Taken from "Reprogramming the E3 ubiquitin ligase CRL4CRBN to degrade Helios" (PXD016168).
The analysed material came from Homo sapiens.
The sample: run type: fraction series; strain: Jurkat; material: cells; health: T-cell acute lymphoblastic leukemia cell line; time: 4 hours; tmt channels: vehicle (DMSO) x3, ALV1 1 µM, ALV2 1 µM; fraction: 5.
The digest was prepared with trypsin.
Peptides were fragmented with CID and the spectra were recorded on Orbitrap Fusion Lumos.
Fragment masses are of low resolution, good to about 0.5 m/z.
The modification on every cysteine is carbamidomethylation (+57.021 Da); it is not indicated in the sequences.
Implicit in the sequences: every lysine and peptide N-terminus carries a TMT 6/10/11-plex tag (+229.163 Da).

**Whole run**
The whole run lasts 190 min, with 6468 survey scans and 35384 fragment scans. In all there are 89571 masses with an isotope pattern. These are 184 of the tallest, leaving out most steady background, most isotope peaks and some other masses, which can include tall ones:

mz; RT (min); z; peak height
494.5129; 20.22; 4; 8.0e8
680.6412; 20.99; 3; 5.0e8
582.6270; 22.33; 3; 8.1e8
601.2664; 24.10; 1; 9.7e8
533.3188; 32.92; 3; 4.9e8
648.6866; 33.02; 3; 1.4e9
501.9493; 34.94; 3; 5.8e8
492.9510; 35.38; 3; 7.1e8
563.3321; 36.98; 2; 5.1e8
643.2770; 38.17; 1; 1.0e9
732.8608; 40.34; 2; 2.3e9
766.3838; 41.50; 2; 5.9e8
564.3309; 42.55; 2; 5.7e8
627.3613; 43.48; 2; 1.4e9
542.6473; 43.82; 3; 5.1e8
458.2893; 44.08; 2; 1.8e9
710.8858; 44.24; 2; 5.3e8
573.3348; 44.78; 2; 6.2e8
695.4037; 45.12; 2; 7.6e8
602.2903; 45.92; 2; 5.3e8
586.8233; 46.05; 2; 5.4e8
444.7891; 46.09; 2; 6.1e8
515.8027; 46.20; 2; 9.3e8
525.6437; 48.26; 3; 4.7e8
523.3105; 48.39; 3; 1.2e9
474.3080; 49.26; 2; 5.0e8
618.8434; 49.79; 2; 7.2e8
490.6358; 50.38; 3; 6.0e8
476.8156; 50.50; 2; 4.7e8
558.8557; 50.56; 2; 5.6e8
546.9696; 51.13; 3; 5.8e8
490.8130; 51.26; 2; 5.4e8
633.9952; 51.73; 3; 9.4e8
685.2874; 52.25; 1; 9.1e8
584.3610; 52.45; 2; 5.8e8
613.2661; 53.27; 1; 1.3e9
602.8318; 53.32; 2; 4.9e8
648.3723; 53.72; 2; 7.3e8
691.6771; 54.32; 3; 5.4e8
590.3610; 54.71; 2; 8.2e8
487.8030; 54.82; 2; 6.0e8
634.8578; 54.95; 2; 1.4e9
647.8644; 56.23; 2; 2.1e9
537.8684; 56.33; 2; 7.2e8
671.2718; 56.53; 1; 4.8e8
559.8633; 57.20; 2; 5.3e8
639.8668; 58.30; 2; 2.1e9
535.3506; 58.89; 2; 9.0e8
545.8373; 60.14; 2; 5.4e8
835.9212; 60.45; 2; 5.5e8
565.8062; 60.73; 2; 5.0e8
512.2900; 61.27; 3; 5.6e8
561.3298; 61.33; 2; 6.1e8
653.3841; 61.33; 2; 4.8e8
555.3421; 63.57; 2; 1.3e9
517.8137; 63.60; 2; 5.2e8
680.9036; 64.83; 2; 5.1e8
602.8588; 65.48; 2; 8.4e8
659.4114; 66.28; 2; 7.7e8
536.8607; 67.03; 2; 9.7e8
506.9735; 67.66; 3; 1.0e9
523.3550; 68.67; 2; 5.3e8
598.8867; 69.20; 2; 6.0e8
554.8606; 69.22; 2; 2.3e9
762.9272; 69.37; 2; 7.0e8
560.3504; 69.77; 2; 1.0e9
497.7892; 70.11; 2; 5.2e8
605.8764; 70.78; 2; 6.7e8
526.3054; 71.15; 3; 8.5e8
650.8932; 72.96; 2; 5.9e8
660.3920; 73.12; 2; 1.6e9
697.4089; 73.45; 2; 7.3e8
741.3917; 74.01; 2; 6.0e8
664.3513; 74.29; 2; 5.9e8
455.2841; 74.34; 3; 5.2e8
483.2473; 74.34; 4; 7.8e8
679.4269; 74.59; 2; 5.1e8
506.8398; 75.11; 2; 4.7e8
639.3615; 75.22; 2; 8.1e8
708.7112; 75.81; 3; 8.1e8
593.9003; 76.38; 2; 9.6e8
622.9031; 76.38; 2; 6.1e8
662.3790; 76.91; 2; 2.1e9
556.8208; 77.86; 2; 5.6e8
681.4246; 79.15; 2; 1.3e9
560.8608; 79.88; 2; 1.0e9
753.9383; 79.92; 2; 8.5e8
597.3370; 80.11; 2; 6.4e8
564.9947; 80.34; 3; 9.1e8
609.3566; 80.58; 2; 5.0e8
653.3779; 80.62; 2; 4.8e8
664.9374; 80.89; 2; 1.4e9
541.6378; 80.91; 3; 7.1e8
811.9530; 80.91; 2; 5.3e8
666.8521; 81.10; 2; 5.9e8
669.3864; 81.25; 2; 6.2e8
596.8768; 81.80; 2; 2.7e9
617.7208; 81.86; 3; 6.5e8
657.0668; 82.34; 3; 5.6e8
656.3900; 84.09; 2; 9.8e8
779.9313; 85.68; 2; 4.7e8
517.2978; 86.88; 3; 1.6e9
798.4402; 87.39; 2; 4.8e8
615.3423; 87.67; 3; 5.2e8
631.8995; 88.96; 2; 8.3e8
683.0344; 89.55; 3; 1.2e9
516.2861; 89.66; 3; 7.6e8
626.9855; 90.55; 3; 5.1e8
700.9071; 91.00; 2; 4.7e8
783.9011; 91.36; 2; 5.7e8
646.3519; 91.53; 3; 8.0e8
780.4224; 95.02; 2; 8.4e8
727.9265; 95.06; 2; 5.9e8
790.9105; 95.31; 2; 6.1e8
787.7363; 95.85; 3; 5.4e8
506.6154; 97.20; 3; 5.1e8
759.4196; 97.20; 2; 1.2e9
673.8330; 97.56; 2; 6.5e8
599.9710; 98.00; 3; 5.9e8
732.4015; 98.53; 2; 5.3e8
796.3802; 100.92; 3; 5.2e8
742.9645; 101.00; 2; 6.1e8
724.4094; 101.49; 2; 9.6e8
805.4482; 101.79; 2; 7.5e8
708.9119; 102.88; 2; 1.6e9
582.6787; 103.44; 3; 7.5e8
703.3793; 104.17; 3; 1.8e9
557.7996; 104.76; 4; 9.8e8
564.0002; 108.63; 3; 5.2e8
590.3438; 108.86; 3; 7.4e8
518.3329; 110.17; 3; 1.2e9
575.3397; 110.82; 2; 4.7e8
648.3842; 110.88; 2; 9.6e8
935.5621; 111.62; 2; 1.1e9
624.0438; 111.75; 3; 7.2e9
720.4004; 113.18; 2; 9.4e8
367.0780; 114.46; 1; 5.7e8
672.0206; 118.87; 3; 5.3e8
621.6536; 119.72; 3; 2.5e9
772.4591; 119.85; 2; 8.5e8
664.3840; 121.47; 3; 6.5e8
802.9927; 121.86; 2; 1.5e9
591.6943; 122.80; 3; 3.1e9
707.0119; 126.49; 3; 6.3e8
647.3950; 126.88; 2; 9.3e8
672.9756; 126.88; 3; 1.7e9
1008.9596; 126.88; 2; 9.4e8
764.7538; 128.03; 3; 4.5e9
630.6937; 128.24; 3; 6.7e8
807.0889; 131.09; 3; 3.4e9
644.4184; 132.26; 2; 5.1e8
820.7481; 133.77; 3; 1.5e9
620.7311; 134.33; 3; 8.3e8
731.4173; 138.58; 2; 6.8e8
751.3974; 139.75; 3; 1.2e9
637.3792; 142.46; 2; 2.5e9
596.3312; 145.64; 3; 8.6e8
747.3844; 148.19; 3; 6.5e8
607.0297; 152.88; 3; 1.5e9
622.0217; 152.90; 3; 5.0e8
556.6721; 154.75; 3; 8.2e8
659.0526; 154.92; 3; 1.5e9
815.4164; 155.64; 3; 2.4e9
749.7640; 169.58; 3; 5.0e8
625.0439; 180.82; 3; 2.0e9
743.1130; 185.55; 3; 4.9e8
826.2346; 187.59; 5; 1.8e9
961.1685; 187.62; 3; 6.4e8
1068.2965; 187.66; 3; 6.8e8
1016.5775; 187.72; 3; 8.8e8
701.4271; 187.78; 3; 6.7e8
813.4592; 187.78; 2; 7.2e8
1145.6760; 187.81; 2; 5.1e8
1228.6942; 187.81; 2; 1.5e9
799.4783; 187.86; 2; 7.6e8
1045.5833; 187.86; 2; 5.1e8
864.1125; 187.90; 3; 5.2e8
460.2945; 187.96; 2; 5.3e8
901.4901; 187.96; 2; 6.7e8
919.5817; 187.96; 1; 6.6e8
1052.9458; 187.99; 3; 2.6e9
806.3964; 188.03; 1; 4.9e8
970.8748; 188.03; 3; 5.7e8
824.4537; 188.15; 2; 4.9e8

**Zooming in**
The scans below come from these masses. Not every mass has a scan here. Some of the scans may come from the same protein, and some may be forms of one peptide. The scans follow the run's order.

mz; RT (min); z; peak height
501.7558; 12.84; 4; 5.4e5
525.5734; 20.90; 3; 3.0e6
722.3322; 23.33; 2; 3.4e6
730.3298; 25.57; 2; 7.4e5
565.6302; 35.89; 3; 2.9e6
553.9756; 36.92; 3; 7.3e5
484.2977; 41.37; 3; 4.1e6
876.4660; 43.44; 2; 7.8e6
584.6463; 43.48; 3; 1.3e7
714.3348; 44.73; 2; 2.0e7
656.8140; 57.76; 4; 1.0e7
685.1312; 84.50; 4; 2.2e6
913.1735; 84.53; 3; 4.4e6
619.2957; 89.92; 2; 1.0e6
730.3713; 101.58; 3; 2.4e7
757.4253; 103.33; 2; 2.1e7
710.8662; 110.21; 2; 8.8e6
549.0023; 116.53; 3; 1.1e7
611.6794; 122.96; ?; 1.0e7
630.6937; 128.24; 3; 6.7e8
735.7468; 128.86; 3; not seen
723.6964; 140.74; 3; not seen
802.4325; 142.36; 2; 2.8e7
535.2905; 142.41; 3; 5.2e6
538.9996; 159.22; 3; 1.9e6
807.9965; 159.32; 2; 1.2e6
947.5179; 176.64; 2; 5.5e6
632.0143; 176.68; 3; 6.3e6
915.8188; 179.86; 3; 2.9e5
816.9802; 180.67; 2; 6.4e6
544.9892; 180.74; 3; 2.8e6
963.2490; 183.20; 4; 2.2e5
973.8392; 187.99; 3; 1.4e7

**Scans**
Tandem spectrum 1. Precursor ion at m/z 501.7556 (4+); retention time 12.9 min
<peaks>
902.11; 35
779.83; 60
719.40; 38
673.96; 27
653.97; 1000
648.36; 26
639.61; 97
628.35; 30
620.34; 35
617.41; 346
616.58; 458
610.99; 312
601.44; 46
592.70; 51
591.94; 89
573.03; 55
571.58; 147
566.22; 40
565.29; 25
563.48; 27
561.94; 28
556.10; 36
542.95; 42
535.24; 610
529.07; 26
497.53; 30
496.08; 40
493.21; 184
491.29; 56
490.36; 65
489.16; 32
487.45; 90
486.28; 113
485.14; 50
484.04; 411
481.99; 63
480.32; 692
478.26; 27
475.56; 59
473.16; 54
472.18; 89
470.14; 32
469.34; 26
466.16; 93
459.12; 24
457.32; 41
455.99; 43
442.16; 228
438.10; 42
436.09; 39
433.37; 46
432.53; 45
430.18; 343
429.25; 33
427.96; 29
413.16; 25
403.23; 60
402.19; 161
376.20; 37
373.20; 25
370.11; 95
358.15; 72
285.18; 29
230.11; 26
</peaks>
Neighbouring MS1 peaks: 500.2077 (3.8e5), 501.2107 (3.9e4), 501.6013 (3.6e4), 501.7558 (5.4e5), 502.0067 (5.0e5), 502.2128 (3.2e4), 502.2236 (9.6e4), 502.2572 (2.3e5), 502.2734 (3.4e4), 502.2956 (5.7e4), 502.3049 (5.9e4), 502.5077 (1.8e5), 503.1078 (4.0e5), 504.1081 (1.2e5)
Identified fragments: -
Possible peptides: no confident match

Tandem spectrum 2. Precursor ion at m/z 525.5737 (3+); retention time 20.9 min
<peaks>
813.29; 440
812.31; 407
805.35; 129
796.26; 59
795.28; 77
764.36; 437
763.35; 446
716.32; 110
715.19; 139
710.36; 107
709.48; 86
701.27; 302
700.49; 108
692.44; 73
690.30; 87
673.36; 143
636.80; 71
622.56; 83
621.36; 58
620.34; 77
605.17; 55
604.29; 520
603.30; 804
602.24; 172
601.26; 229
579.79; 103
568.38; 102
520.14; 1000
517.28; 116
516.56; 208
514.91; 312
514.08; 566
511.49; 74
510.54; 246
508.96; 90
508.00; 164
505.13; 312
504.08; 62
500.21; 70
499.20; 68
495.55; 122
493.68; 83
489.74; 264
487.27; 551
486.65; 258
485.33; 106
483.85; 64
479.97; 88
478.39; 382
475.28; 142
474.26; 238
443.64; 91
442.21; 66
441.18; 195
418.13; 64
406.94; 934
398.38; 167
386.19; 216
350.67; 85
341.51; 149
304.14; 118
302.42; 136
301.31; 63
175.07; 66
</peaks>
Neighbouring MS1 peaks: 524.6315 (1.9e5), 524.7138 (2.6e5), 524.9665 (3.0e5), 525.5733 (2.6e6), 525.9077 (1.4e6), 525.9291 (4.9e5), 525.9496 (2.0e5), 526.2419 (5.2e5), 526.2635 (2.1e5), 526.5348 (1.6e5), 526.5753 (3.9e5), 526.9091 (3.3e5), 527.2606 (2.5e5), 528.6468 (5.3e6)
Identified fragments:
y_1	175.07
y_2	304.14
y_3	441.18
y_4	601.26
y_4++	301.31
y_5	715.19
y_6	812.31
y_6++	406.94
y_7++	486.65
b_2	474.26
b_3	603.30
b_4	763.35
b_9++	701.27
y_6-NH3	795.28
y_3 isotope	442.21
Possible peptides:
* PFECPNCHER (almost certain)
Protein: Zinc finger protein 131 (ZNF131, P52739)

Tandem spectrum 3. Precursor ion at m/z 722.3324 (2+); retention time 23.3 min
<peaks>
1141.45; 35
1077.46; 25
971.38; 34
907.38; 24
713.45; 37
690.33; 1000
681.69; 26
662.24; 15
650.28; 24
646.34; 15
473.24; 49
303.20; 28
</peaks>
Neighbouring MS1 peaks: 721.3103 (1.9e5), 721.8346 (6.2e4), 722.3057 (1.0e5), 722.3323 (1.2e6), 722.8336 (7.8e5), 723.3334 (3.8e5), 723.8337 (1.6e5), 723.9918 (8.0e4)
Identified fragments:
y_2	303.20
y_7	971.38
b_2	473.24
b_7	1141.45
p-H2O++	713.45
Possible peptides:
* QDFNM(ox)MEQR (about even)
* QDFNMM(ox)EQR (less likely)
The fragments leave the site open.
Protein: Gamma-adducin (ADD3, Q9UEY8)

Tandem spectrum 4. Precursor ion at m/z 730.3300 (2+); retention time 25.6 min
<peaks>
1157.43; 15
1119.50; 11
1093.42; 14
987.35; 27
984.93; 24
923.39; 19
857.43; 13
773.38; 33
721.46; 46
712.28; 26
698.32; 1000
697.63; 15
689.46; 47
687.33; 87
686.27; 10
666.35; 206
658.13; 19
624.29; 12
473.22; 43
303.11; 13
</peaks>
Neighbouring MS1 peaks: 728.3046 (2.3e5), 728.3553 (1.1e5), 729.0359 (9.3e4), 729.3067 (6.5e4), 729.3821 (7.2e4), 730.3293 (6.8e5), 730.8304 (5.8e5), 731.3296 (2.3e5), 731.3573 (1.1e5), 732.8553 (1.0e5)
Identified fragments:
y_2	303.11
y_7	987.35
b_2	473.22
b_7	1157.43
p-H2O++	721.46
Possible peptides:
* QDFNM(ox)M(ox)EQR (highly likely)
Protein: Gamma-adducin (ADD3, Q9UEY8)

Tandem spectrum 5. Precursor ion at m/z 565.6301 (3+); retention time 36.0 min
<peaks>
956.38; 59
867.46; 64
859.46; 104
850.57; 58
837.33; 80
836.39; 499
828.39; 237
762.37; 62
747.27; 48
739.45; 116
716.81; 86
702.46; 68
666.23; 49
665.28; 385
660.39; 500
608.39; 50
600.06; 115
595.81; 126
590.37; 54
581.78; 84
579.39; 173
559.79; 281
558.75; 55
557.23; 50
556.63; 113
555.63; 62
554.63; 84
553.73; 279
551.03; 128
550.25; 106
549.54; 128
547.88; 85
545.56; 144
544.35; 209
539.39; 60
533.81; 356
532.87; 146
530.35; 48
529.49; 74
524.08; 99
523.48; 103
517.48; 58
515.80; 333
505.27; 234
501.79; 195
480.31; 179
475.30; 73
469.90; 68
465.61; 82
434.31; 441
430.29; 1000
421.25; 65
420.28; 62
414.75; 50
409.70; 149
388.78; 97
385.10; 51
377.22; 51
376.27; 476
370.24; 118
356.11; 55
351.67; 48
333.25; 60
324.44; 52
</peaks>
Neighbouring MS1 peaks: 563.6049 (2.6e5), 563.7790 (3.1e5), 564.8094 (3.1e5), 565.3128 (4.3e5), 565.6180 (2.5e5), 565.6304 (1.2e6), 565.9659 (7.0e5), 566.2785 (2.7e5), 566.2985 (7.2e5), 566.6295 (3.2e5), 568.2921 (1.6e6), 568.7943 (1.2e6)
Identified fragments:
y_1	376.27
y_2	505.27
y_3	665.28
y_3++	333.25
y_4	828.39
y_4++	414.75
y_5	956.38
y_6++	558.75
y_7++	608.39
b_2	480.31
b_3	579.39
b_4	739.45
b_4++	370.24
b_5	867.46
b_5++	434.31
b_6++	515.80
b_7++	595.81
b_8++	660.39
p-H2O+++	559.79
y_1 isotope	377.22
y_3 isotope	666.23
Possible peptides:
* IHVCQYCEK (almost certain)
Protein: Zinc finger protein 131 (ZNF131, P52739)

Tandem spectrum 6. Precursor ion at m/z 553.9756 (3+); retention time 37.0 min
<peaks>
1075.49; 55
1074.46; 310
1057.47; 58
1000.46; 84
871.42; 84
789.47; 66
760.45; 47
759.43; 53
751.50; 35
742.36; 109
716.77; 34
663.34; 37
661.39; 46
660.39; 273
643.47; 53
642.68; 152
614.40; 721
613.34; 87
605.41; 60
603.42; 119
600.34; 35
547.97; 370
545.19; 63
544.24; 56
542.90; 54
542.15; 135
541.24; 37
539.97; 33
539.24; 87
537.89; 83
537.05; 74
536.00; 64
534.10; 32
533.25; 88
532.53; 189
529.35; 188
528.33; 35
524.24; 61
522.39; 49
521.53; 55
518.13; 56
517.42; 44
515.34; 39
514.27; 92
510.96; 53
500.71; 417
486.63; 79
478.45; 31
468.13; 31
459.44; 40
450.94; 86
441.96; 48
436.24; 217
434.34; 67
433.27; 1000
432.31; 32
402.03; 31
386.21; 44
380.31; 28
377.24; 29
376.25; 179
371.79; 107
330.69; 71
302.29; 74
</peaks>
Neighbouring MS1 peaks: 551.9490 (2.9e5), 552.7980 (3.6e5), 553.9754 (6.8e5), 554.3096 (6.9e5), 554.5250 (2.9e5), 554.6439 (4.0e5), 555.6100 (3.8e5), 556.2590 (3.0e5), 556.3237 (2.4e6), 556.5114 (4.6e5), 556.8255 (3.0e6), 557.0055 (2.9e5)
Identified fragments:
y_2	532.53
y_3	660.39
y_3++	330.69
y_4	789.47
b_3	614.40
b_4	742.36
b_4++	371.79
b_5	871.42
b_5++	436.24
b_6	1000.46
b_6++	500.71
y_2-H2O	514.27
y_5-H2O++	450.94
p-H2O+++	547.97
y_3 isotope	661.39
Possible peptides:
* QQQQEEQKR (highly likely)
Protein: GRB10-interacting GYF protein 1 (GIGYF1, O75420)

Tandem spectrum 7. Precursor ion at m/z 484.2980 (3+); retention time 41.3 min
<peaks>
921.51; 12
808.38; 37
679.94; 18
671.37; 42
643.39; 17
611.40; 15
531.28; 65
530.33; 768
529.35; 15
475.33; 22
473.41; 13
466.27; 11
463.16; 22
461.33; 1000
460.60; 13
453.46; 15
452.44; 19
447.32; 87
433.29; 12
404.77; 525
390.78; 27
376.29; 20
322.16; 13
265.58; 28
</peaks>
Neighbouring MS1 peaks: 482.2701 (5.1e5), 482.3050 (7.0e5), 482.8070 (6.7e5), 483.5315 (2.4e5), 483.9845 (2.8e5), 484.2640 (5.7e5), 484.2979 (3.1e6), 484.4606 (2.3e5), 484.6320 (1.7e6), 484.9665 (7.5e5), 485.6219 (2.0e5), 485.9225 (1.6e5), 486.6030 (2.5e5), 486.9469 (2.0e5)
Identified fragments:
y_1	376.29
y_2	433.29
y_3	530.33
y_3++	265.58
y_4	643.39
y_5++	390.78
b_4	671.37
b_5	808.38
b_5++	404.77
b_6	921.51
b_6++	461.33
y_3 isotope	531.28
Possible peptides:
* EALQHIPGK (almost certain)
Protein: GON-4-like protein (GON4L, Q3T8J9)

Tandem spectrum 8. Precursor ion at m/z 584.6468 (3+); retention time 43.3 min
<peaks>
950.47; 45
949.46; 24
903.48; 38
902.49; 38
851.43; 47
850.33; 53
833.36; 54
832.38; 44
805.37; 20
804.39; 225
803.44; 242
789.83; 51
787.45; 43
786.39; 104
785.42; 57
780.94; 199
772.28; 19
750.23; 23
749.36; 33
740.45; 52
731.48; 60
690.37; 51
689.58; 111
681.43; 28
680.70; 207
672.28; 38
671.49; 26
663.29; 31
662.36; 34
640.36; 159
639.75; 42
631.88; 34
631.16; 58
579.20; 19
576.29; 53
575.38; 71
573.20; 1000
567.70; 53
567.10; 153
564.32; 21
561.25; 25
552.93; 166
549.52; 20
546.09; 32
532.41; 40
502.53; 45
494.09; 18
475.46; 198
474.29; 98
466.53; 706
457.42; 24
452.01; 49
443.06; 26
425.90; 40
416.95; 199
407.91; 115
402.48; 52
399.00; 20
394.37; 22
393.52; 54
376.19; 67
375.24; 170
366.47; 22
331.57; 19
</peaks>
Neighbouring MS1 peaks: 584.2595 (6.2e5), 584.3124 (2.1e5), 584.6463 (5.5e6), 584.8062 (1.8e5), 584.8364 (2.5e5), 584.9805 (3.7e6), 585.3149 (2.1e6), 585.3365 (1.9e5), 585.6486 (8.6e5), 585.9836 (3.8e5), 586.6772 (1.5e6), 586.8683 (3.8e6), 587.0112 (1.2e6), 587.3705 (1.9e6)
Identified fragments:
y_3	375.24
y_4	474.29
y_5	575.38
y_7	803.44
y_8	902.49
b_4	662.36
b_5	749.36
b_6	850.33
b_7	949.46
b_7++	475.46
b_11++	689.58
y_7-NH3	786.39
b_6-H2O	832.38
b_6-NH3	833.36
b_7-H2O++	466.53
y_7-NH3 isotope	787.45
Possible peptides:
* GNFNSTVNNTVTVR (almost certain)
Protein: Dedicator of cytokinesis protein 10 (DOCK10, Q96BY6)

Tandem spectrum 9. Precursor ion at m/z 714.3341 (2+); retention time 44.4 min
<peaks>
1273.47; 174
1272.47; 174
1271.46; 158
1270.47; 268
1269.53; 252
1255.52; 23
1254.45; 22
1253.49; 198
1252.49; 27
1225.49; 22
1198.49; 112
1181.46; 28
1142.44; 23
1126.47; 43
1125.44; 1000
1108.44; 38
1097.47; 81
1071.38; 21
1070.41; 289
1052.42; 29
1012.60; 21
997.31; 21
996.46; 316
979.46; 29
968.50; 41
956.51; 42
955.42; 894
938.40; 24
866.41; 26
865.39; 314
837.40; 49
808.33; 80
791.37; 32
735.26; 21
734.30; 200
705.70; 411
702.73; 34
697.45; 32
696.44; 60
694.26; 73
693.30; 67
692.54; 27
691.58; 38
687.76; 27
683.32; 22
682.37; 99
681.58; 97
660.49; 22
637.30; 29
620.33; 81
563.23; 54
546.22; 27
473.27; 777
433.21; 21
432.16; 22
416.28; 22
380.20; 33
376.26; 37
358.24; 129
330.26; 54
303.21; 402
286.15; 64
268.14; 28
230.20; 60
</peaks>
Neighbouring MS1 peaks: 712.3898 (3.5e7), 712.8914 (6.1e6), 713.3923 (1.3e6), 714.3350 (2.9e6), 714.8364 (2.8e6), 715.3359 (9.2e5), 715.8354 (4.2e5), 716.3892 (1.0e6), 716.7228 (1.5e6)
Compared with scan 4, the neutral mass is about 31.99 Da lighter. Shared peaks include that scan's b_2 and y_2. Moved by the same mass: that scan's b_7 to 1125.44, y_7 to 955.42.
Identified fragments:
y_2	303.21
y_3	432.16
y_4	563.23
y_5	694.26
y_6	808.33
y_7	955.42
y_8	1070.41
b_1	358.24
b_2	473.27
b_3	620.33
b_4	734.30
b_5	865.39
b_6	996.46
b_7	1125.44
b_8	1253.49
y_2-NH3	286.15
y_4-NH3	546.22
y_6-NH3	791.37
y_7-NH3	938.40
y_8-H2O	1052.42
b_6-NH3	979.46
b_7-NH3	1108.44
a_1	330.26
a_5	837.40
a_6	968.50
a_7	1097.47
a_8	1225.49
p-H2O++	705.70
b_4 isotope	735.26
b_5 isotope	866.41
y_7 isotope	956.51
b_6 isotope	997.31
y_8 isotope	1071.38
b_7 isotope	1126.47
b_8 isotope	1254.45
Possible peptides:
* QDFNMMEQR (almost certain)
Protein: Gamma-adducin (ADD3, Q9UEY8)

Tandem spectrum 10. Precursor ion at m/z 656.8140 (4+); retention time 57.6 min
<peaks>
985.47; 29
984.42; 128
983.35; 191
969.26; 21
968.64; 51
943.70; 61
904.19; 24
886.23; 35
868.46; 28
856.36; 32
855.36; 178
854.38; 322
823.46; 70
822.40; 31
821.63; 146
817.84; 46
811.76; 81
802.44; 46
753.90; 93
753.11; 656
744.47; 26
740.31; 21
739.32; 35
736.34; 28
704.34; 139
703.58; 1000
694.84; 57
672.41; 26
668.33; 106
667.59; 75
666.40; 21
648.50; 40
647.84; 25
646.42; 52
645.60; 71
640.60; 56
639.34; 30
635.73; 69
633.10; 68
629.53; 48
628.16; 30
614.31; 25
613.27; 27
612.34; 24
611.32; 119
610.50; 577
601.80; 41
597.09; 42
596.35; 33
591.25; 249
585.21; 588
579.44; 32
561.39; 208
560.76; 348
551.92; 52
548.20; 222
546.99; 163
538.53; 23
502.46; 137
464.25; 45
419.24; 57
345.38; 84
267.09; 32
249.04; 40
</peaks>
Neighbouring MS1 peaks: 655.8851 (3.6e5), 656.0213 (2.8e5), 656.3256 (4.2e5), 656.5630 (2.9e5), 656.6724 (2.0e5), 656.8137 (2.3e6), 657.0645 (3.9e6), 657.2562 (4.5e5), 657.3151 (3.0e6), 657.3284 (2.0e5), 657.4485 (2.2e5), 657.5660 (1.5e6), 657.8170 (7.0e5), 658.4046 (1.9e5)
Identified fragments:
y_3	419.24
y_5++	345.38
y_13++	753.11
y_14++	821.63
y_14+++	548.20
y_15+++	591.25
b_2	464.25
b_4	739.32
b_5	854.38
b_6	983.35
b_7++	560.76
b_13++	868.46
y_8++ or y_13+++	502.46
y_10++ or b_8++	610.50
y_12++ or b_10++	703.58
b_4 isotope	740.31
b_5 isotope	855.36
b_6 isotope	984.42
Possible peptides:
* SFFQDEHVADSENAENRPFR (almost certain)
Protein: Protein PRRC2B (PRRC2B, Q5JSZ5)

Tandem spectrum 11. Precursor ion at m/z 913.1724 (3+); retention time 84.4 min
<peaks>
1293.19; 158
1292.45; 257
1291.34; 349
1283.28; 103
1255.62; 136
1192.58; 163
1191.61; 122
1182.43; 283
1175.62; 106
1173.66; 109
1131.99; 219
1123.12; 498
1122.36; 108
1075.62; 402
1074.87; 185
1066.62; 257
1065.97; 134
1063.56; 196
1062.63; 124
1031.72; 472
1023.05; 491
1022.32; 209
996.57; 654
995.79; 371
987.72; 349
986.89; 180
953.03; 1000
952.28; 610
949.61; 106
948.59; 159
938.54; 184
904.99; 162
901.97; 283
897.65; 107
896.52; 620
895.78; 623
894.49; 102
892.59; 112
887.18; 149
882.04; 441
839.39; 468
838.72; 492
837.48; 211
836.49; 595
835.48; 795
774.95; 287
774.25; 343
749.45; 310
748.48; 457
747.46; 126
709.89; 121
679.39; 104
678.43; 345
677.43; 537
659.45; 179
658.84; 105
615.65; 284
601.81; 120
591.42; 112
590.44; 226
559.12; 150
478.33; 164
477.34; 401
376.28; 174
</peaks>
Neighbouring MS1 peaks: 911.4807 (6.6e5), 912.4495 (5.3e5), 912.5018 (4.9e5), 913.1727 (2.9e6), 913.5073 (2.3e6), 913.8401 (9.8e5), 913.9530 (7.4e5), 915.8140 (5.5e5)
Identified fragments:
y_1	376.28
y_2	477.34
y_3	590.44
y_4	677.43
y_5	748.48
y_6	835.48
y_7	948.59
y_8	1062.63
y_9	1191.61
b_2	747.46
b_6++	559.12
b_7++	615.65
b_8++	658.84
b_9++	709.89
b_10++	774.25
b_11++	838.72
b_12++	895.78
b_13++	952.28
b_14++	995.79
b_16++	1074.87
y_2 isotope	478.33
y_3 isotope	591.42
y_7 isotope	949.61
Possible peptides:
* CKPSQGLSTEENLSASITK (almost certain)
Protein: Transmembrane anterior posterior transformation protein 1 homolog (TAPT1, Q6NXT6)

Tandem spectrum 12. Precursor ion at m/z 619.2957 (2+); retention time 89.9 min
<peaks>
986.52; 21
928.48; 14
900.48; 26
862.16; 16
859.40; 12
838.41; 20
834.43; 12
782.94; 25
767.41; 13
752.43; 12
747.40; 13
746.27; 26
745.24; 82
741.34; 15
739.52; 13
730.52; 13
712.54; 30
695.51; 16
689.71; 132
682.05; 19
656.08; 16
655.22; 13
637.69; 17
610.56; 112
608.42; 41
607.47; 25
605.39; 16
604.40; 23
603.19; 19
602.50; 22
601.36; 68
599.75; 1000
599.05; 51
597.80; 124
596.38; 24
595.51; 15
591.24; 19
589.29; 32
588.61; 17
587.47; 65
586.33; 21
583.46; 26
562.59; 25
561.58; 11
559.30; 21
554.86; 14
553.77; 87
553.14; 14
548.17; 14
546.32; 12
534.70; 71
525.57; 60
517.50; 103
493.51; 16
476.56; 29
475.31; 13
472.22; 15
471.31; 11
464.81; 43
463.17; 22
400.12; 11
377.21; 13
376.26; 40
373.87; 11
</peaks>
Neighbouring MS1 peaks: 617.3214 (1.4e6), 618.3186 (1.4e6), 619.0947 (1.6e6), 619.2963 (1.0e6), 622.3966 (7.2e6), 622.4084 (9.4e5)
Identified fragments: -
Possible peptides: none found

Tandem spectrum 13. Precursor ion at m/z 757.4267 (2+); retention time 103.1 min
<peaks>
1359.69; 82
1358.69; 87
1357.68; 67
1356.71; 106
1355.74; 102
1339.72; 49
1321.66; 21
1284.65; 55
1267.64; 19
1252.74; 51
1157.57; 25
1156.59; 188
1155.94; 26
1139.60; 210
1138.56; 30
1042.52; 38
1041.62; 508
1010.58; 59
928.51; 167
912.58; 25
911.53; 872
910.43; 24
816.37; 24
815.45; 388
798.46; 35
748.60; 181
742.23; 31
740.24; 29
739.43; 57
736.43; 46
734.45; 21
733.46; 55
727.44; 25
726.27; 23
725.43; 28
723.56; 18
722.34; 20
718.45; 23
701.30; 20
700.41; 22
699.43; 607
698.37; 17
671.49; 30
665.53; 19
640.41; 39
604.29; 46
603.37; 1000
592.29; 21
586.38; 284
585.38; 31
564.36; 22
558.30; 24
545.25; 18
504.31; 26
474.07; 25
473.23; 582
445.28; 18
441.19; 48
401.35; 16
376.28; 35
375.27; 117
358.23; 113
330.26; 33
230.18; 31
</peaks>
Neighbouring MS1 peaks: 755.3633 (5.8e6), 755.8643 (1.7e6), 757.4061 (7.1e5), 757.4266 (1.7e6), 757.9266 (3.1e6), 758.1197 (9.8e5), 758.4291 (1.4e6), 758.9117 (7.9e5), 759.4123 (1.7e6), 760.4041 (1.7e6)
Identified fragments:
y_3	375.27
y_4	504.31
y_5	603.37
y_6	718.45
y_7	815.45
y_8	928.51
y_9	1041.62
y_10	1156.59
b_1	358.23
b_2	473.23
b_3	586.38
b_4	699.43
b_6	911.53
b_7	1010.58
b_8	1139.60
b_9	1252.74
b_10	1339.72
y_5-H2O	585.38
y_7-NH3	798.46
y_8-H2O	910.43
y_10-H2O	1138.56
b_10-H2O	1321.66
a_1	330.26
a_2	445.28
a_3	558.30
a_4	671.49
p-H2O++	748.60
y_3 isotope	376.28
b_2 isotope	474.07
y_5 isotope	604.29
y_7 isotope	816.37
b_6 isotope	912.58
y_9 isotope	1042.52
y_10 isotope	1157.57
Possible peptides:
* QDIIPDVEISR (almost certain)
Protein: MAP kinase-activating death domain protein (MADD, Q8WXG6)

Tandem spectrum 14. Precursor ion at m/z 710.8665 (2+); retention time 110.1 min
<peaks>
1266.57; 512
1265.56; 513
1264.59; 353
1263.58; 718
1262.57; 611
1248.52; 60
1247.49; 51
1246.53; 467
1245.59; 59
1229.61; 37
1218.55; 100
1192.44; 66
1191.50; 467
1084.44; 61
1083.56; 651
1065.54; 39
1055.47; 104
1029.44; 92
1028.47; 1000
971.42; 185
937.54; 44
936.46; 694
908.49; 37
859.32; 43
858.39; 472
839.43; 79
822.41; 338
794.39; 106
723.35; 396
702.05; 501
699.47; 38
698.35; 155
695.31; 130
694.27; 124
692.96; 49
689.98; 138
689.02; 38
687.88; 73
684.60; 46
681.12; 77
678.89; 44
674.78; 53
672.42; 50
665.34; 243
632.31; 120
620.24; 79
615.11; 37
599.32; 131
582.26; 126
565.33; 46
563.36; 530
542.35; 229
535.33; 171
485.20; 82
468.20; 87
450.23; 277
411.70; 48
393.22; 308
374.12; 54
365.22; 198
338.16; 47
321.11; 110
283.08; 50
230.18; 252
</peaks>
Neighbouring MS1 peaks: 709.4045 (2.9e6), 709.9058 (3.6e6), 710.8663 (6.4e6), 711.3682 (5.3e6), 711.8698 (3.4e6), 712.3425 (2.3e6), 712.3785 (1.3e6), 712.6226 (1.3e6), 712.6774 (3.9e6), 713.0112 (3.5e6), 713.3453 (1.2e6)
Identified fragments:
y_2	338.16
y_3	485.20
y_4	599.32
y_5	698.35
y_6	858.39
y_7	971.42
y_8	1028.47
b_1	393.22
b_2	450.23
b_3	563.36
b_4	723.35
b_5	822.41
b_6	936.46
b_7	1083.56
b_8	1246.53
y_2-NH3	321.11
y_3-NH3	468.20
y_4-NH3	582.26
b_7-H2O	1065.54
b_8-NH3	1229.61
a_1	365.22
a_3	535.33
a_4	695.31
a_5	794.39
a_6	908.49
p-H2O++	702.05
y_5 isotope	699.47
y_6 isotope	859.32
b_6 isotope	937.54
y_8 isotope	1029.44
b_7 isotope	1084.44
b_8 isotope	1247.49
Possible peptides:
* YGICVNFYR (almost certain)
Protein: MAP kinase-activating death domain protein (MADD, Q8WXG6)

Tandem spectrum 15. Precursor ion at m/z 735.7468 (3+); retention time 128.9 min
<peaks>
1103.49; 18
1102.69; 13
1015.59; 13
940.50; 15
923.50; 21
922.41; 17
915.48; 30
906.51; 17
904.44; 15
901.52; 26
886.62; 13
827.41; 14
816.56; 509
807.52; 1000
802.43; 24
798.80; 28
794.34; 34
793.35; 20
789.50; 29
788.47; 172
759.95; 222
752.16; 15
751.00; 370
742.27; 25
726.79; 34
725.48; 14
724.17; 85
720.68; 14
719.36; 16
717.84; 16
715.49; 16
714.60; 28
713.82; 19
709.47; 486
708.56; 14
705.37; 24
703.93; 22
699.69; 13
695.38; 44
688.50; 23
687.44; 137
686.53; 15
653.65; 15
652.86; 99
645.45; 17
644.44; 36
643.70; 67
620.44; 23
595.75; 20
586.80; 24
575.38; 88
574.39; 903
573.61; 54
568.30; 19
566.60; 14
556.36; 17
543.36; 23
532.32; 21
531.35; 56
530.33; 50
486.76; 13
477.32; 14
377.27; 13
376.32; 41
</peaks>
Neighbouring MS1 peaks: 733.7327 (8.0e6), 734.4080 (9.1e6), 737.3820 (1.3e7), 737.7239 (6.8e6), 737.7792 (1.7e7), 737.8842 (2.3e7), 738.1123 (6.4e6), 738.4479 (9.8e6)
Identified fragments:
y_1	376.32
y_3	574.39
y_4	687.44
y_5	788.47
y_6	901.52
b_10++	652.86
b_11++	709.47
b_13++	816.56
b_15++	915.48
b_9-H2O++	586.80
b_12-H2O++	751.00
b_13-H2O++	807.52
b_12++ or y_12-H2O++	759.95
y_1 isotope	377.27
y_3 isotope	575.38
y_4 isotope	688.50
y_5 isotope	789.50
Possible peptides:
* NHSTSFSLSNLTLPTK (almost certain)
Protein: MAP kinase-activating death domain protein (MADD, Q8WXG6)

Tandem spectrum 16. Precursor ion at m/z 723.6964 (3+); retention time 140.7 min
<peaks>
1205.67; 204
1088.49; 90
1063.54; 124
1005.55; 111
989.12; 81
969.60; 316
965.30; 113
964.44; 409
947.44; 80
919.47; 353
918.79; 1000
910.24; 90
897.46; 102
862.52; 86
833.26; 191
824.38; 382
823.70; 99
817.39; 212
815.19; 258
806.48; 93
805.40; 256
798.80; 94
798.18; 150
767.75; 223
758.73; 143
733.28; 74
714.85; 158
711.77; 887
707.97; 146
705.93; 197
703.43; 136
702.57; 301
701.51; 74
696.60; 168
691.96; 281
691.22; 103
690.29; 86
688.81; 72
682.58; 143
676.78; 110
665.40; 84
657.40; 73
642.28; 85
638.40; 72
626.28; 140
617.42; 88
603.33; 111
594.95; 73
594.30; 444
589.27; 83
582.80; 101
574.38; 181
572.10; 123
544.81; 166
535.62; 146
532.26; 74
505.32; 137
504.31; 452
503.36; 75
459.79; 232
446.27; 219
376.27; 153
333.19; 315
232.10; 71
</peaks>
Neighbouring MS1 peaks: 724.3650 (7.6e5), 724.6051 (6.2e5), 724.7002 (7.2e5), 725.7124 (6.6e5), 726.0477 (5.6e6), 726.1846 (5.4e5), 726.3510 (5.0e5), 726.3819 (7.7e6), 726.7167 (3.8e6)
Identified fragments:
y_2	232.10
y_3	333.19
y_4	446.27
y_5	574.38
y_7	817.39
y_8	964.44
y_9	1063.54
y_9++	532.26
y_10++	582.80
y_11++	626.28
b_3	589.27
b_5	805.40
b_7	1005.55
b_7++	503.36
b_9	1205.67
b_9++	603.33
b_10++	676.78
b_13++	862.52
b_14++	918.79
b_15++	969.60
y_8-NH3	947.44
y_11-H2O++	617.42
b_8-H2O++	544.81
b_9-H2O++	594.30
b_16-H2O++	989.12
b_5 isotope	806.48
y_8 isotope	965.30
Possible peptides:
* DMLSELSTVM(ox)NEQITGR (almost certain)
Protein: Dedicator of cytokinesis protein 10 (DOCK10, Q96BY6)

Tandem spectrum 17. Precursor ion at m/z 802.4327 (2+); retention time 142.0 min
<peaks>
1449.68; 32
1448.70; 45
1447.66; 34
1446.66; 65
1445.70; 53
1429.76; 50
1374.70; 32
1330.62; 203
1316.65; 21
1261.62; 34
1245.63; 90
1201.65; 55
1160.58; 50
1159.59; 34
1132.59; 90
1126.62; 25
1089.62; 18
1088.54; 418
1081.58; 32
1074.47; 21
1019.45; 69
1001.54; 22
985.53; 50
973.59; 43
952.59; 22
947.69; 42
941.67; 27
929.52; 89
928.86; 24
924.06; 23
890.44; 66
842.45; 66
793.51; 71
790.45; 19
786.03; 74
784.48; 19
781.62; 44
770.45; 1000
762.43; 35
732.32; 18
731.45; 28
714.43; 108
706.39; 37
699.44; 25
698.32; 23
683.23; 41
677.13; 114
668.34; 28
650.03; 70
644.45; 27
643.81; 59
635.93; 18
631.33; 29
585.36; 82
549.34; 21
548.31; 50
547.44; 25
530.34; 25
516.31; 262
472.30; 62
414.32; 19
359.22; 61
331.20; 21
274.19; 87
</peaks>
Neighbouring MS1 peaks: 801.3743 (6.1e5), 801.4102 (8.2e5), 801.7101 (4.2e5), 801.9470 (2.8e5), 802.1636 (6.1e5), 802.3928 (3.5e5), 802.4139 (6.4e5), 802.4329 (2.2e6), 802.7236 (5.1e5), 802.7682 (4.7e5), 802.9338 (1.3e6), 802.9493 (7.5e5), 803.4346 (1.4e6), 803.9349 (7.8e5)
Identified fragments:
y_2	274.19
y_4	516.31
y_5	631.33
y_6	762.43
y_7	890.44
y_8	1019.45
y_9	1132.59
y_10	1245.63
b_1	359.22
b_2	472.30
b_3	585.36
b_4	714.43
b_5	842.45
b_6	973.59
b_7	1088.54
b_8	1201.65
b_9	1330.62
b_10	1429.76
y_8-H2O	1001.54
a_1	331.20
p-H2O++	793.51
b_7 isotope	1089.62
Possible peptides:
* ELLEQMDLEVR (almost certain)
Protein: Vesicle transport through interaction with t-SNAREs homolog 1A (VTI1A, Q96AJ9)

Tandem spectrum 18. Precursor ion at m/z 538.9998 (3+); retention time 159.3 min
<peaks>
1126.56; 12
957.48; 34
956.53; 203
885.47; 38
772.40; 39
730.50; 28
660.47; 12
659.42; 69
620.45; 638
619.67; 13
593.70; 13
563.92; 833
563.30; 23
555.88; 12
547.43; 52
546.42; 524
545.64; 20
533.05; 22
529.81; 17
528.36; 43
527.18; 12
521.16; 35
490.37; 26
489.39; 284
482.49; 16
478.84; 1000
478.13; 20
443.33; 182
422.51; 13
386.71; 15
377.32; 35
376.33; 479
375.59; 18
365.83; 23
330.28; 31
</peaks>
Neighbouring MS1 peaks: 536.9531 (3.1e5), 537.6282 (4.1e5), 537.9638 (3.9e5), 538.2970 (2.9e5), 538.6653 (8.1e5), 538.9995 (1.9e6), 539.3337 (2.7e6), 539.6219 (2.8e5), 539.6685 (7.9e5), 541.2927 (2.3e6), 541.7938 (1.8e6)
Identified fragments:
y_1	376.33
y_2	489.39
y_3	546.42
y_5	730.50
y_5++	365.83
b_5	772.40
b_6	885.47
b_6++	443.33
b_7	956.53
b_9	1126.56
b_9++	563.92
b_10++	620.45
y_3-H2O	528.36
y_7++ or b_7++	478.84
p-H2O+++	533.05
y_1 isotope	377.32
y_2 isotope	490.37
y_3 isotope	547.43
b_7 isotope	957.48
Possible peptides:
* AEDNLLALGLK (almost certain)
Protein: GON-4-like protein (GON4L, Q3T8J9) (or a close relative)

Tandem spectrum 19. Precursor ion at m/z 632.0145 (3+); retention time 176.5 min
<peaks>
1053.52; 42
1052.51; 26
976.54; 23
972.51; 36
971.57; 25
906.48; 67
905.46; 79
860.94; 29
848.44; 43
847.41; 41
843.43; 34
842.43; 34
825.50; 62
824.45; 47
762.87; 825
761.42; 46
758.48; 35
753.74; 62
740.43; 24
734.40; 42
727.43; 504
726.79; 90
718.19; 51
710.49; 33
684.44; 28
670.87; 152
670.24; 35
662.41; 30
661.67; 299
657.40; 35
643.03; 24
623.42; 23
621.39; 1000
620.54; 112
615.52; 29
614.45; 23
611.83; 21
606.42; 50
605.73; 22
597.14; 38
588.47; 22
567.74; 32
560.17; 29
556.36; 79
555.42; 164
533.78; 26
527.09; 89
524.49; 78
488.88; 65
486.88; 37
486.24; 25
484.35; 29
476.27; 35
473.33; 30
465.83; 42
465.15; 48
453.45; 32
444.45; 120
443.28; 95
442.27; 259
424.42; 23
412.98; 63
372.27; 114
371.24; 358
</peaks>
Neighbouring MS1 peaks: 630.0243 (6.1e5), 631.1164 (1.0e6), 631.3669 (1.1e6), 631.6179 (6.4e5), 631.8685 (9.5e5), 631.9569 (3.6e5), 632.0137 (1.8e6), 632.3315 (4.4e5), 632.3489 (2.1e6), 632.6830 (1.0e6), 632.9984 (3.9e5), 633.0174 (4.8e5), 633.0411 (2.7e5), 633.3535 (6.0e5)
Identified fragments:
y_3	371.24
y_4	442.27
y_6	684.44
y_8	842.43
b_4	657.40
b_5	758.48
b_6	905.46
b_7	1052.51
b_7++	527.09
b_11++	726.79
b_12++	762.87
b_5-H2O	740.43
b_10-H2O++	661.67
y_5 or b_8++	555.42
y_3 isotope	372.27
y_4 isotope	443.28
Possible peptides:
* QEGLTFFGTELAPVR (almost certain)
Protein: Pre-B-cell leukemia transcription factor-interacting protein 1 (PBXIP1, Q96AQ6)

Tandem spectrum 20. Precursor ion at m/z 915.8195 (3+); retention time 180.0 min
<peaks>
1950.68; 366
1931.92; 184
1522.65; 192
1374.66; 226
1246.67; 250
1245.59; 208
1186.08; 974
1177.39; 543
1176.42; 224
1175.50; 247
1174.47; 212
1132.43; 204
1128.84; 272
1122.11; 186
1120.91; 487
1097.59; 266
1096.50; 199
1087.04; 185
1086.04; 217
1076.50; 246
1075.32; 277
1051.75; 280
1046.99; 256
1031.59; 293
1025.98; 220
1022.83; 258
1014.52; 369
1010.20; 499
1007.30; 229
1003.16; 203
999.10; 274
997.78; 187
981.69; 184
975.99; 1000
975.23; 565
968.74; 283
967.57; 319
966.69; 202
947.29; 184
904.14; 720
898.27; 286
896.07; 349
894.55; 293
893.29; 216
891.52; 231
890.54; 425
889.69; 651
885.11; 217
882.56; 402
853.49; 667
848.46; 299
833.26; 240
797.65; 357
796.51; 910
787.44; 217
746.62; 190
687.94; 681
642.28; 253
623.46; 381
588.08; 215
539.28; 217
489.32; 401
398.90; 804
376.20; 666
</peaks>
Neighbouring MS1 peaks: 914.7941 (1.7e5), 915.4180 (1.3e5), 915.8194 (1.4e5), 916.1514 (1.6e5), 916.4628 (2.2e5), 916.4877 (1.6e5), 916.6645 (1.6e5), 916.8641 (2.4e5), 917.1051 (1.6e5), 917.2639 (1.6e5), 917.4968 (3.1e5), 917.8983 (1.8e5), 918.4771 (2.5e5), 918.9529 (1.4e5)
Identified fragments:
y_1	376.20
y_2	489.32
y_5	796.51
y_5++	398.90
y_6	853.49
y_7	967.57
y_8	1096.50
b_8	1075.32
b_9	1174.47
b_10	1245.59
b_10++	623.46
b_11	1374.66
b_11++	687.94
b_14++	889.69
b_15++	947.29
b_16++	975.23
b_19++	1128.84
b_20++	1186.08
b_16-H2O	1931.92
b_16-H2O++	966.69
y_5 isotope	797.65
Possible peptides:
* QESDESGIVAEFQENGPPLLK (almost certain)
Protein: Transcriptional activator Myb (MYB, P10242)

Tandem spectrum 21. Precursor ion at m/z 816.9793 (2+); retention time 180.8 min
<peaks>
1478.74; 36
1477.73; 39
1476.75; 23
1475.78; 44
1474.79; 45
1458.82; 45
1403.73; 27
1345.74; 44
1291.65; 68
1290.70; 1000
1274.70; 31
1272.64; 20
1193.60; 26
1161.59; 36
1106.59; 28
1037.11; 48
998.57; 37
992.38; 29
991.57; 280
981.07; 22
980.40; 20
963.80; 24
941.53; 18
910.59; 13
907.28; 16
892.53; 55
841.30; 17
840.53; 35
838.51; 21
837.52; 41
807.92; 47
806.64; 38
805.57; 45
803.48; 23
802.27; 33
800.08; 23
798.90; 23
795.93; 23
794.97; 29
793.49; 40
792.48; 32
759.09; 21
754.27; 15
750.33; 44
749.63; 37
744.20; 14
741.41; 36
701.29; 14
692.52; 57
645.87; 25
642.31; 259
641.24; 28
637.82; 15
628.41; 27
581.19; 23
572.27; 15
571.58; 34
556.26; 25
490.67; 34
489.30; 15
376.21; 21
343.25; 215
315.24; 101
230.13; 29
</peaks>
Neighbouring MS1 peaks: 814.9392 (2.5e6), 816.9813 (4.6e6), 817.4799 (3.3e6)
Identified fragments:
y_6	692.52
y_7	793.49
y_8	892.53
y_9	991.57
y_10	1106.59
y_11	1193.60
y_12	1290.70
y_12++	645.87
b_1	343.25
b_4	642.31
b_5	741.41
b_6	840.53
b_7	941.53
b_8	998.57
b_9	1161.59
b_10	1274.70
b_11	1345.74
b_12	1458.82
y_12-H2O	1272.64
a_1	315.24
p-H2O++	807.92
y_9 isotope	992.38
y_12 isotope	1291.65
Possible peptides:
* LPSDVVTGYLALR (almost certain)
Protein: INO80 complex subunit C (INO80C, Q6PI98)

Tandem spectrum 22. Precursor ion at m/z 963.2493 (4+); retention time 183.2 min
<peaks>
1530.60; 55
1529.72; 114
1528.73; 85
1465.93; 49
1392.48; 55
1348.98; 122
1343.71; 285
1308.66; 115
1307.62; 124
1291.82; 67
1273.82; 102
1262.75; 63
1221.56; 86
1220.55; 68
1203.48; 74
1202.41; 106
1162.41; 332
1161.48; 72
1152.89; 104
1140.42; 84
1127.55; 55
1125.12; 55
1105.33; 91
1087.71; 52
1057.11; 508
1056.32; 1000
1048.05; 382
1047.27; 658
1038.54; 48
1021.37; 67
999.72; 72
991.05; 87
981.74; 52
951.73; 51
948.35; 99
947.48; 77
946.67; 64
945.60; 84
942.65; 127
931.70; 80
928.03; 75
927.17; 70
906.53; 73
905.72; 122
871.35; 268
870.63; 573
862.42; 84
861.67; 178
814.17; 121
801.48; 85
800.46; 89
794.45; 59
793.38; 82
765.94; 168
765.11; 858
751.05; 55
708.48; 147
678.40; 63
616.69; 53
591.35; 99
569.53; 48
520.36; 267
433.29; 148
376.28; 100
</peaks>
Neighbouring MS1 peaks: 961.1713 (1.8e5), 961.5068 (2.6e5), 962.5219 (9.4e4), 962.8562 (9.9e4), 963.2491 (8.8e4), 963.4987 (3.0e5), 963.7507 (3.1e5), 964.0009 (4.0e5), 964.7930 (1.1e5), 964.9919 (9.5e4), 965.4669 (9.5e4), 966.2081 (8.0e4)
Identified fragments:
y_1	376.28
y_2	433.29
y_3	520.36
y_4	591.35
y_5	678.40
y_6	793.38
y_15++	927.17
y_17++	1021.37
y_20++	1161.48
b_10++	708.48
b_11++	765.11
b_14++	905.72
b_16++	999.72
b_17++	1056.32
b_21++	1291.82
b_25++	1529.72
b_17-H2O++	1047.27
y_20-H2O++ or b_19++	1152.89
b_11 or y_26++	1528.73
Possible peptides:
* HDQIASQEYNIPIATSLPPNYLSFQDSASGK (almost certain)
Protein: Dedicator of cytokinesis protein 10 (DOCK10, Q96BY6)

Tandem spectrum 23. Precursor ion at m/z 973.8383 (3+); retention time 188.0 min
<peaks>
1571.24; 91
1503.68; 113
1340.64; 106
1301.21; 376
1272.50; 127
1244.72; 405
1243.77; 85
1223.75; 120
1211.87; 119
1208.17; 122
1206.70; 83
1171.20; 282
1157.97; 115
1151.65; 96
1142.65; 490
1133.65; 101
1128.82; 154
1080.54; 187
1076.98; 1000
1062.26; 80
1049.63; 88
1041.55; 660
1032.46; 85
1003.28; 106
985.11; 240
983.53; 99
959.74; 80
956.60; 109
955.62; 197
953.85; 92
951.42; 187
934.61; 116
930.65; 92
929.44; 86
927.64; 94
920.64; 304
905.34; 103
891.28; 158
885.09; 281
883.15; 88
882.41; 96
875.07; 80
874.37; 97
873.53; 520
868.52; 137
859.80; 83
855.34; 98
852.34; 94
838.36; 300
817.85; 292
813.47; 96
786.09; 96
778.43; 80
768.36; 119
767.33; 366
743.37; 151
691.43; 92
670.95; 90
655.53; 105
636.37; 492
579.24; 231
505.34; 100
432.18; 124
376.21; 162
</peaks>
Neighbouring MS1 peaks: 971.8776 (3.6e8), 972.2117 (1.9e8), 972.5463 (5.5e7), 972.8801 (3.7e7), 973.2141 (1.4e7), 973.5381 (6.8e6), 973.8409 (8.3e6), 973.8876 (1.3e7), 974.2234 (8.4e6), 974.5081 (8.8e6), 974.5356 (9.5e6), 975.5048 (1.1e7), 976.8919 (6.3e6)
Identified fragments:
y_4	432.18
y_5	579.24
y_6	636.37
y_7	767.33
y_8	838.36
y_9	951.42
y_10	1080.54
y_11	1151.65
b_7	855.34
b_8	983.53
b_11	1340.64
b_15++	885.09
b_16++	920.64
b_17++	985.11
b_18++	1041.55
b_20++	1142.65
b_21++	1171.20
b_22++	1244.72
b_23++	1301.21
b_19++ or y_20++	1076.98
Possible peptides:
* APGTVLSQEEVEGELAELAMGFLGSR (almost certain)
Protein: Protein phosphatase 1F (PPM1F, P49593)

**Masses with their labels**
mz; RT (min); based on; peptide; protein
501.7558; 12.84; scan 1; unknown; -
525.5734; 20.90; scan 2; PFECPNCHER; ZNF131
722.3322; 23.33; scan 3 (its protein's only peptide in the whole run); QDFNM(ox)MEQR (site uncertain); ADD3 (rests on one peptide)
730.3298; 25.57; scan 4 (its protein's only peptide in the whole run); QDFNM(ox)M(ox)EQR; ADD3 (rests on one peptide)
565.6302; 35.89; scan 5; IHVCQYCEK; ZNF131
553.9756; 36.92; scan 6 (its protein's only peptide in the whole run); QQQQEEQKR; GIGYF1 (rests on one peptide)
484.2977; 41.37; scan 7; EALQHIPGK; GON4L
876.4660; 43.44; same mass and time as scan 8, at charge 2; GNFNSTVNNTVTVR; DOCK10
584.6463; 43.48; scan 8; GNFNSTVNNTVTVR; DOCK10
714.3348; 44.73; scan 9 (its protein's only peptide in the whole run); QDFNMMEQR; ADD3 (rests on one peptide)
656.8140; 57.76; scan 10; SFFQDEHVADSENAENRPFR; PRRC2B
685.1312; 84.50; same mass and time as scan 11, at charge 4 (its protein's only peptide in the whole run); CKPSQGLSTEENLSASITK; TAPT1 (rests on one peptide)
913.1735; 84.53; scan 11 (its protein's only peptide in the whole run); CKPSQGLSTEENLSASITK; TAPT1 (rests on one peptide)
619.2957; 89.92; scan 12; unknown; -
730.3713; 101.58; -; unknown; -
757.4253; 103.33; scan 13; QDIIPDVEISR; MADD
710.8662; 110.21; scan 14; YGICVNFYR; MADD
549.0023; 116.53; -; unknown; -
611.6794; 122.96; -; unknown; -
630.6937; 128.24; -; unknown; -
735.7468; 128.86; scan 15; NHSTSFSLSNLTLPTK; MADD
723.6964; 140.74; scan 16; DMLSELSTVM(ox)NEQITGR; DOCK10
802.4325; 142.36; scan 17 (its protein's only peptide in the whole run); ELLEQMDLEVR; VTI1A (rests on one peptide)
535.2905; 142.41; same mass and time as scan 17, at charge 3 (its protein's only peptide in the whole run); ELLEQMDLEVR; VTI1A (rests on one peptide)
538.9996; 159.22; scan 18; AEDNLLALGLK; GON4L (or a close relative)
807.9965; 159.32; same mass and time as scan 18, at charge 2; AEDNLLALGLK; GON4L (or a close relative)
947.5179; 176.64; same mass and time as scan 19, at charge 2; QEGLTFFGTELAPVR; PBXIP1
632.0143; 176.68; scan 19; QEGLTFFGTELAPVR; PBXIP1
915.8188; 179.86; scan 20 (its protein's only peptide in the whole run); QESDESGIVAEFQENGPPLLK; MYB (rests on one peptide)
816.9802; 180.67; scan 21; LPSDVVTGYLALR; INO80C
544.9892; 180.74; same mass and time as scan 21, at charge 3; LPSDVVTGYLALR; INO80C
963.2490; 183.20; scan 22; HDQIASQEYNIPIATSLPPNYLSFQDSASGK; DOCK10
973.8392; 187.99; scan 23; APGTVLSQEEVEGELAELAMGFLGSR; PPM1F

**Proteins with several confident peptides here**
- Scans 2 and 5: 2 peptides of Zinc finger protein 131 (ZNF131, P52739). These scans cover residues 327-335 and 355-364 of its 623 residues.
- Scans 7 and 18: 2 peptides of GON-4-like protein (GON4L, Q3T8J9). These scans cover residues 829-839 and 1640-1648 of its 2241 residues. 1 of the peptides could also come from a close relative.
- Scans 8, 16 and 22: 3 peptides of Dedicator of cytokinesis protein 10 (DOCK10, Q96BY6). These scans cover residues 191-204, 797-827 and 2136-2152 of its 2186 residues.
- Scans 13, 14 and 15: 3 peptides of MAP kinase-activating death domain protein (MADD, Q8WXG6). These scans cover residues 91-99, 856-871 and 995-1005 of its 1647 residues.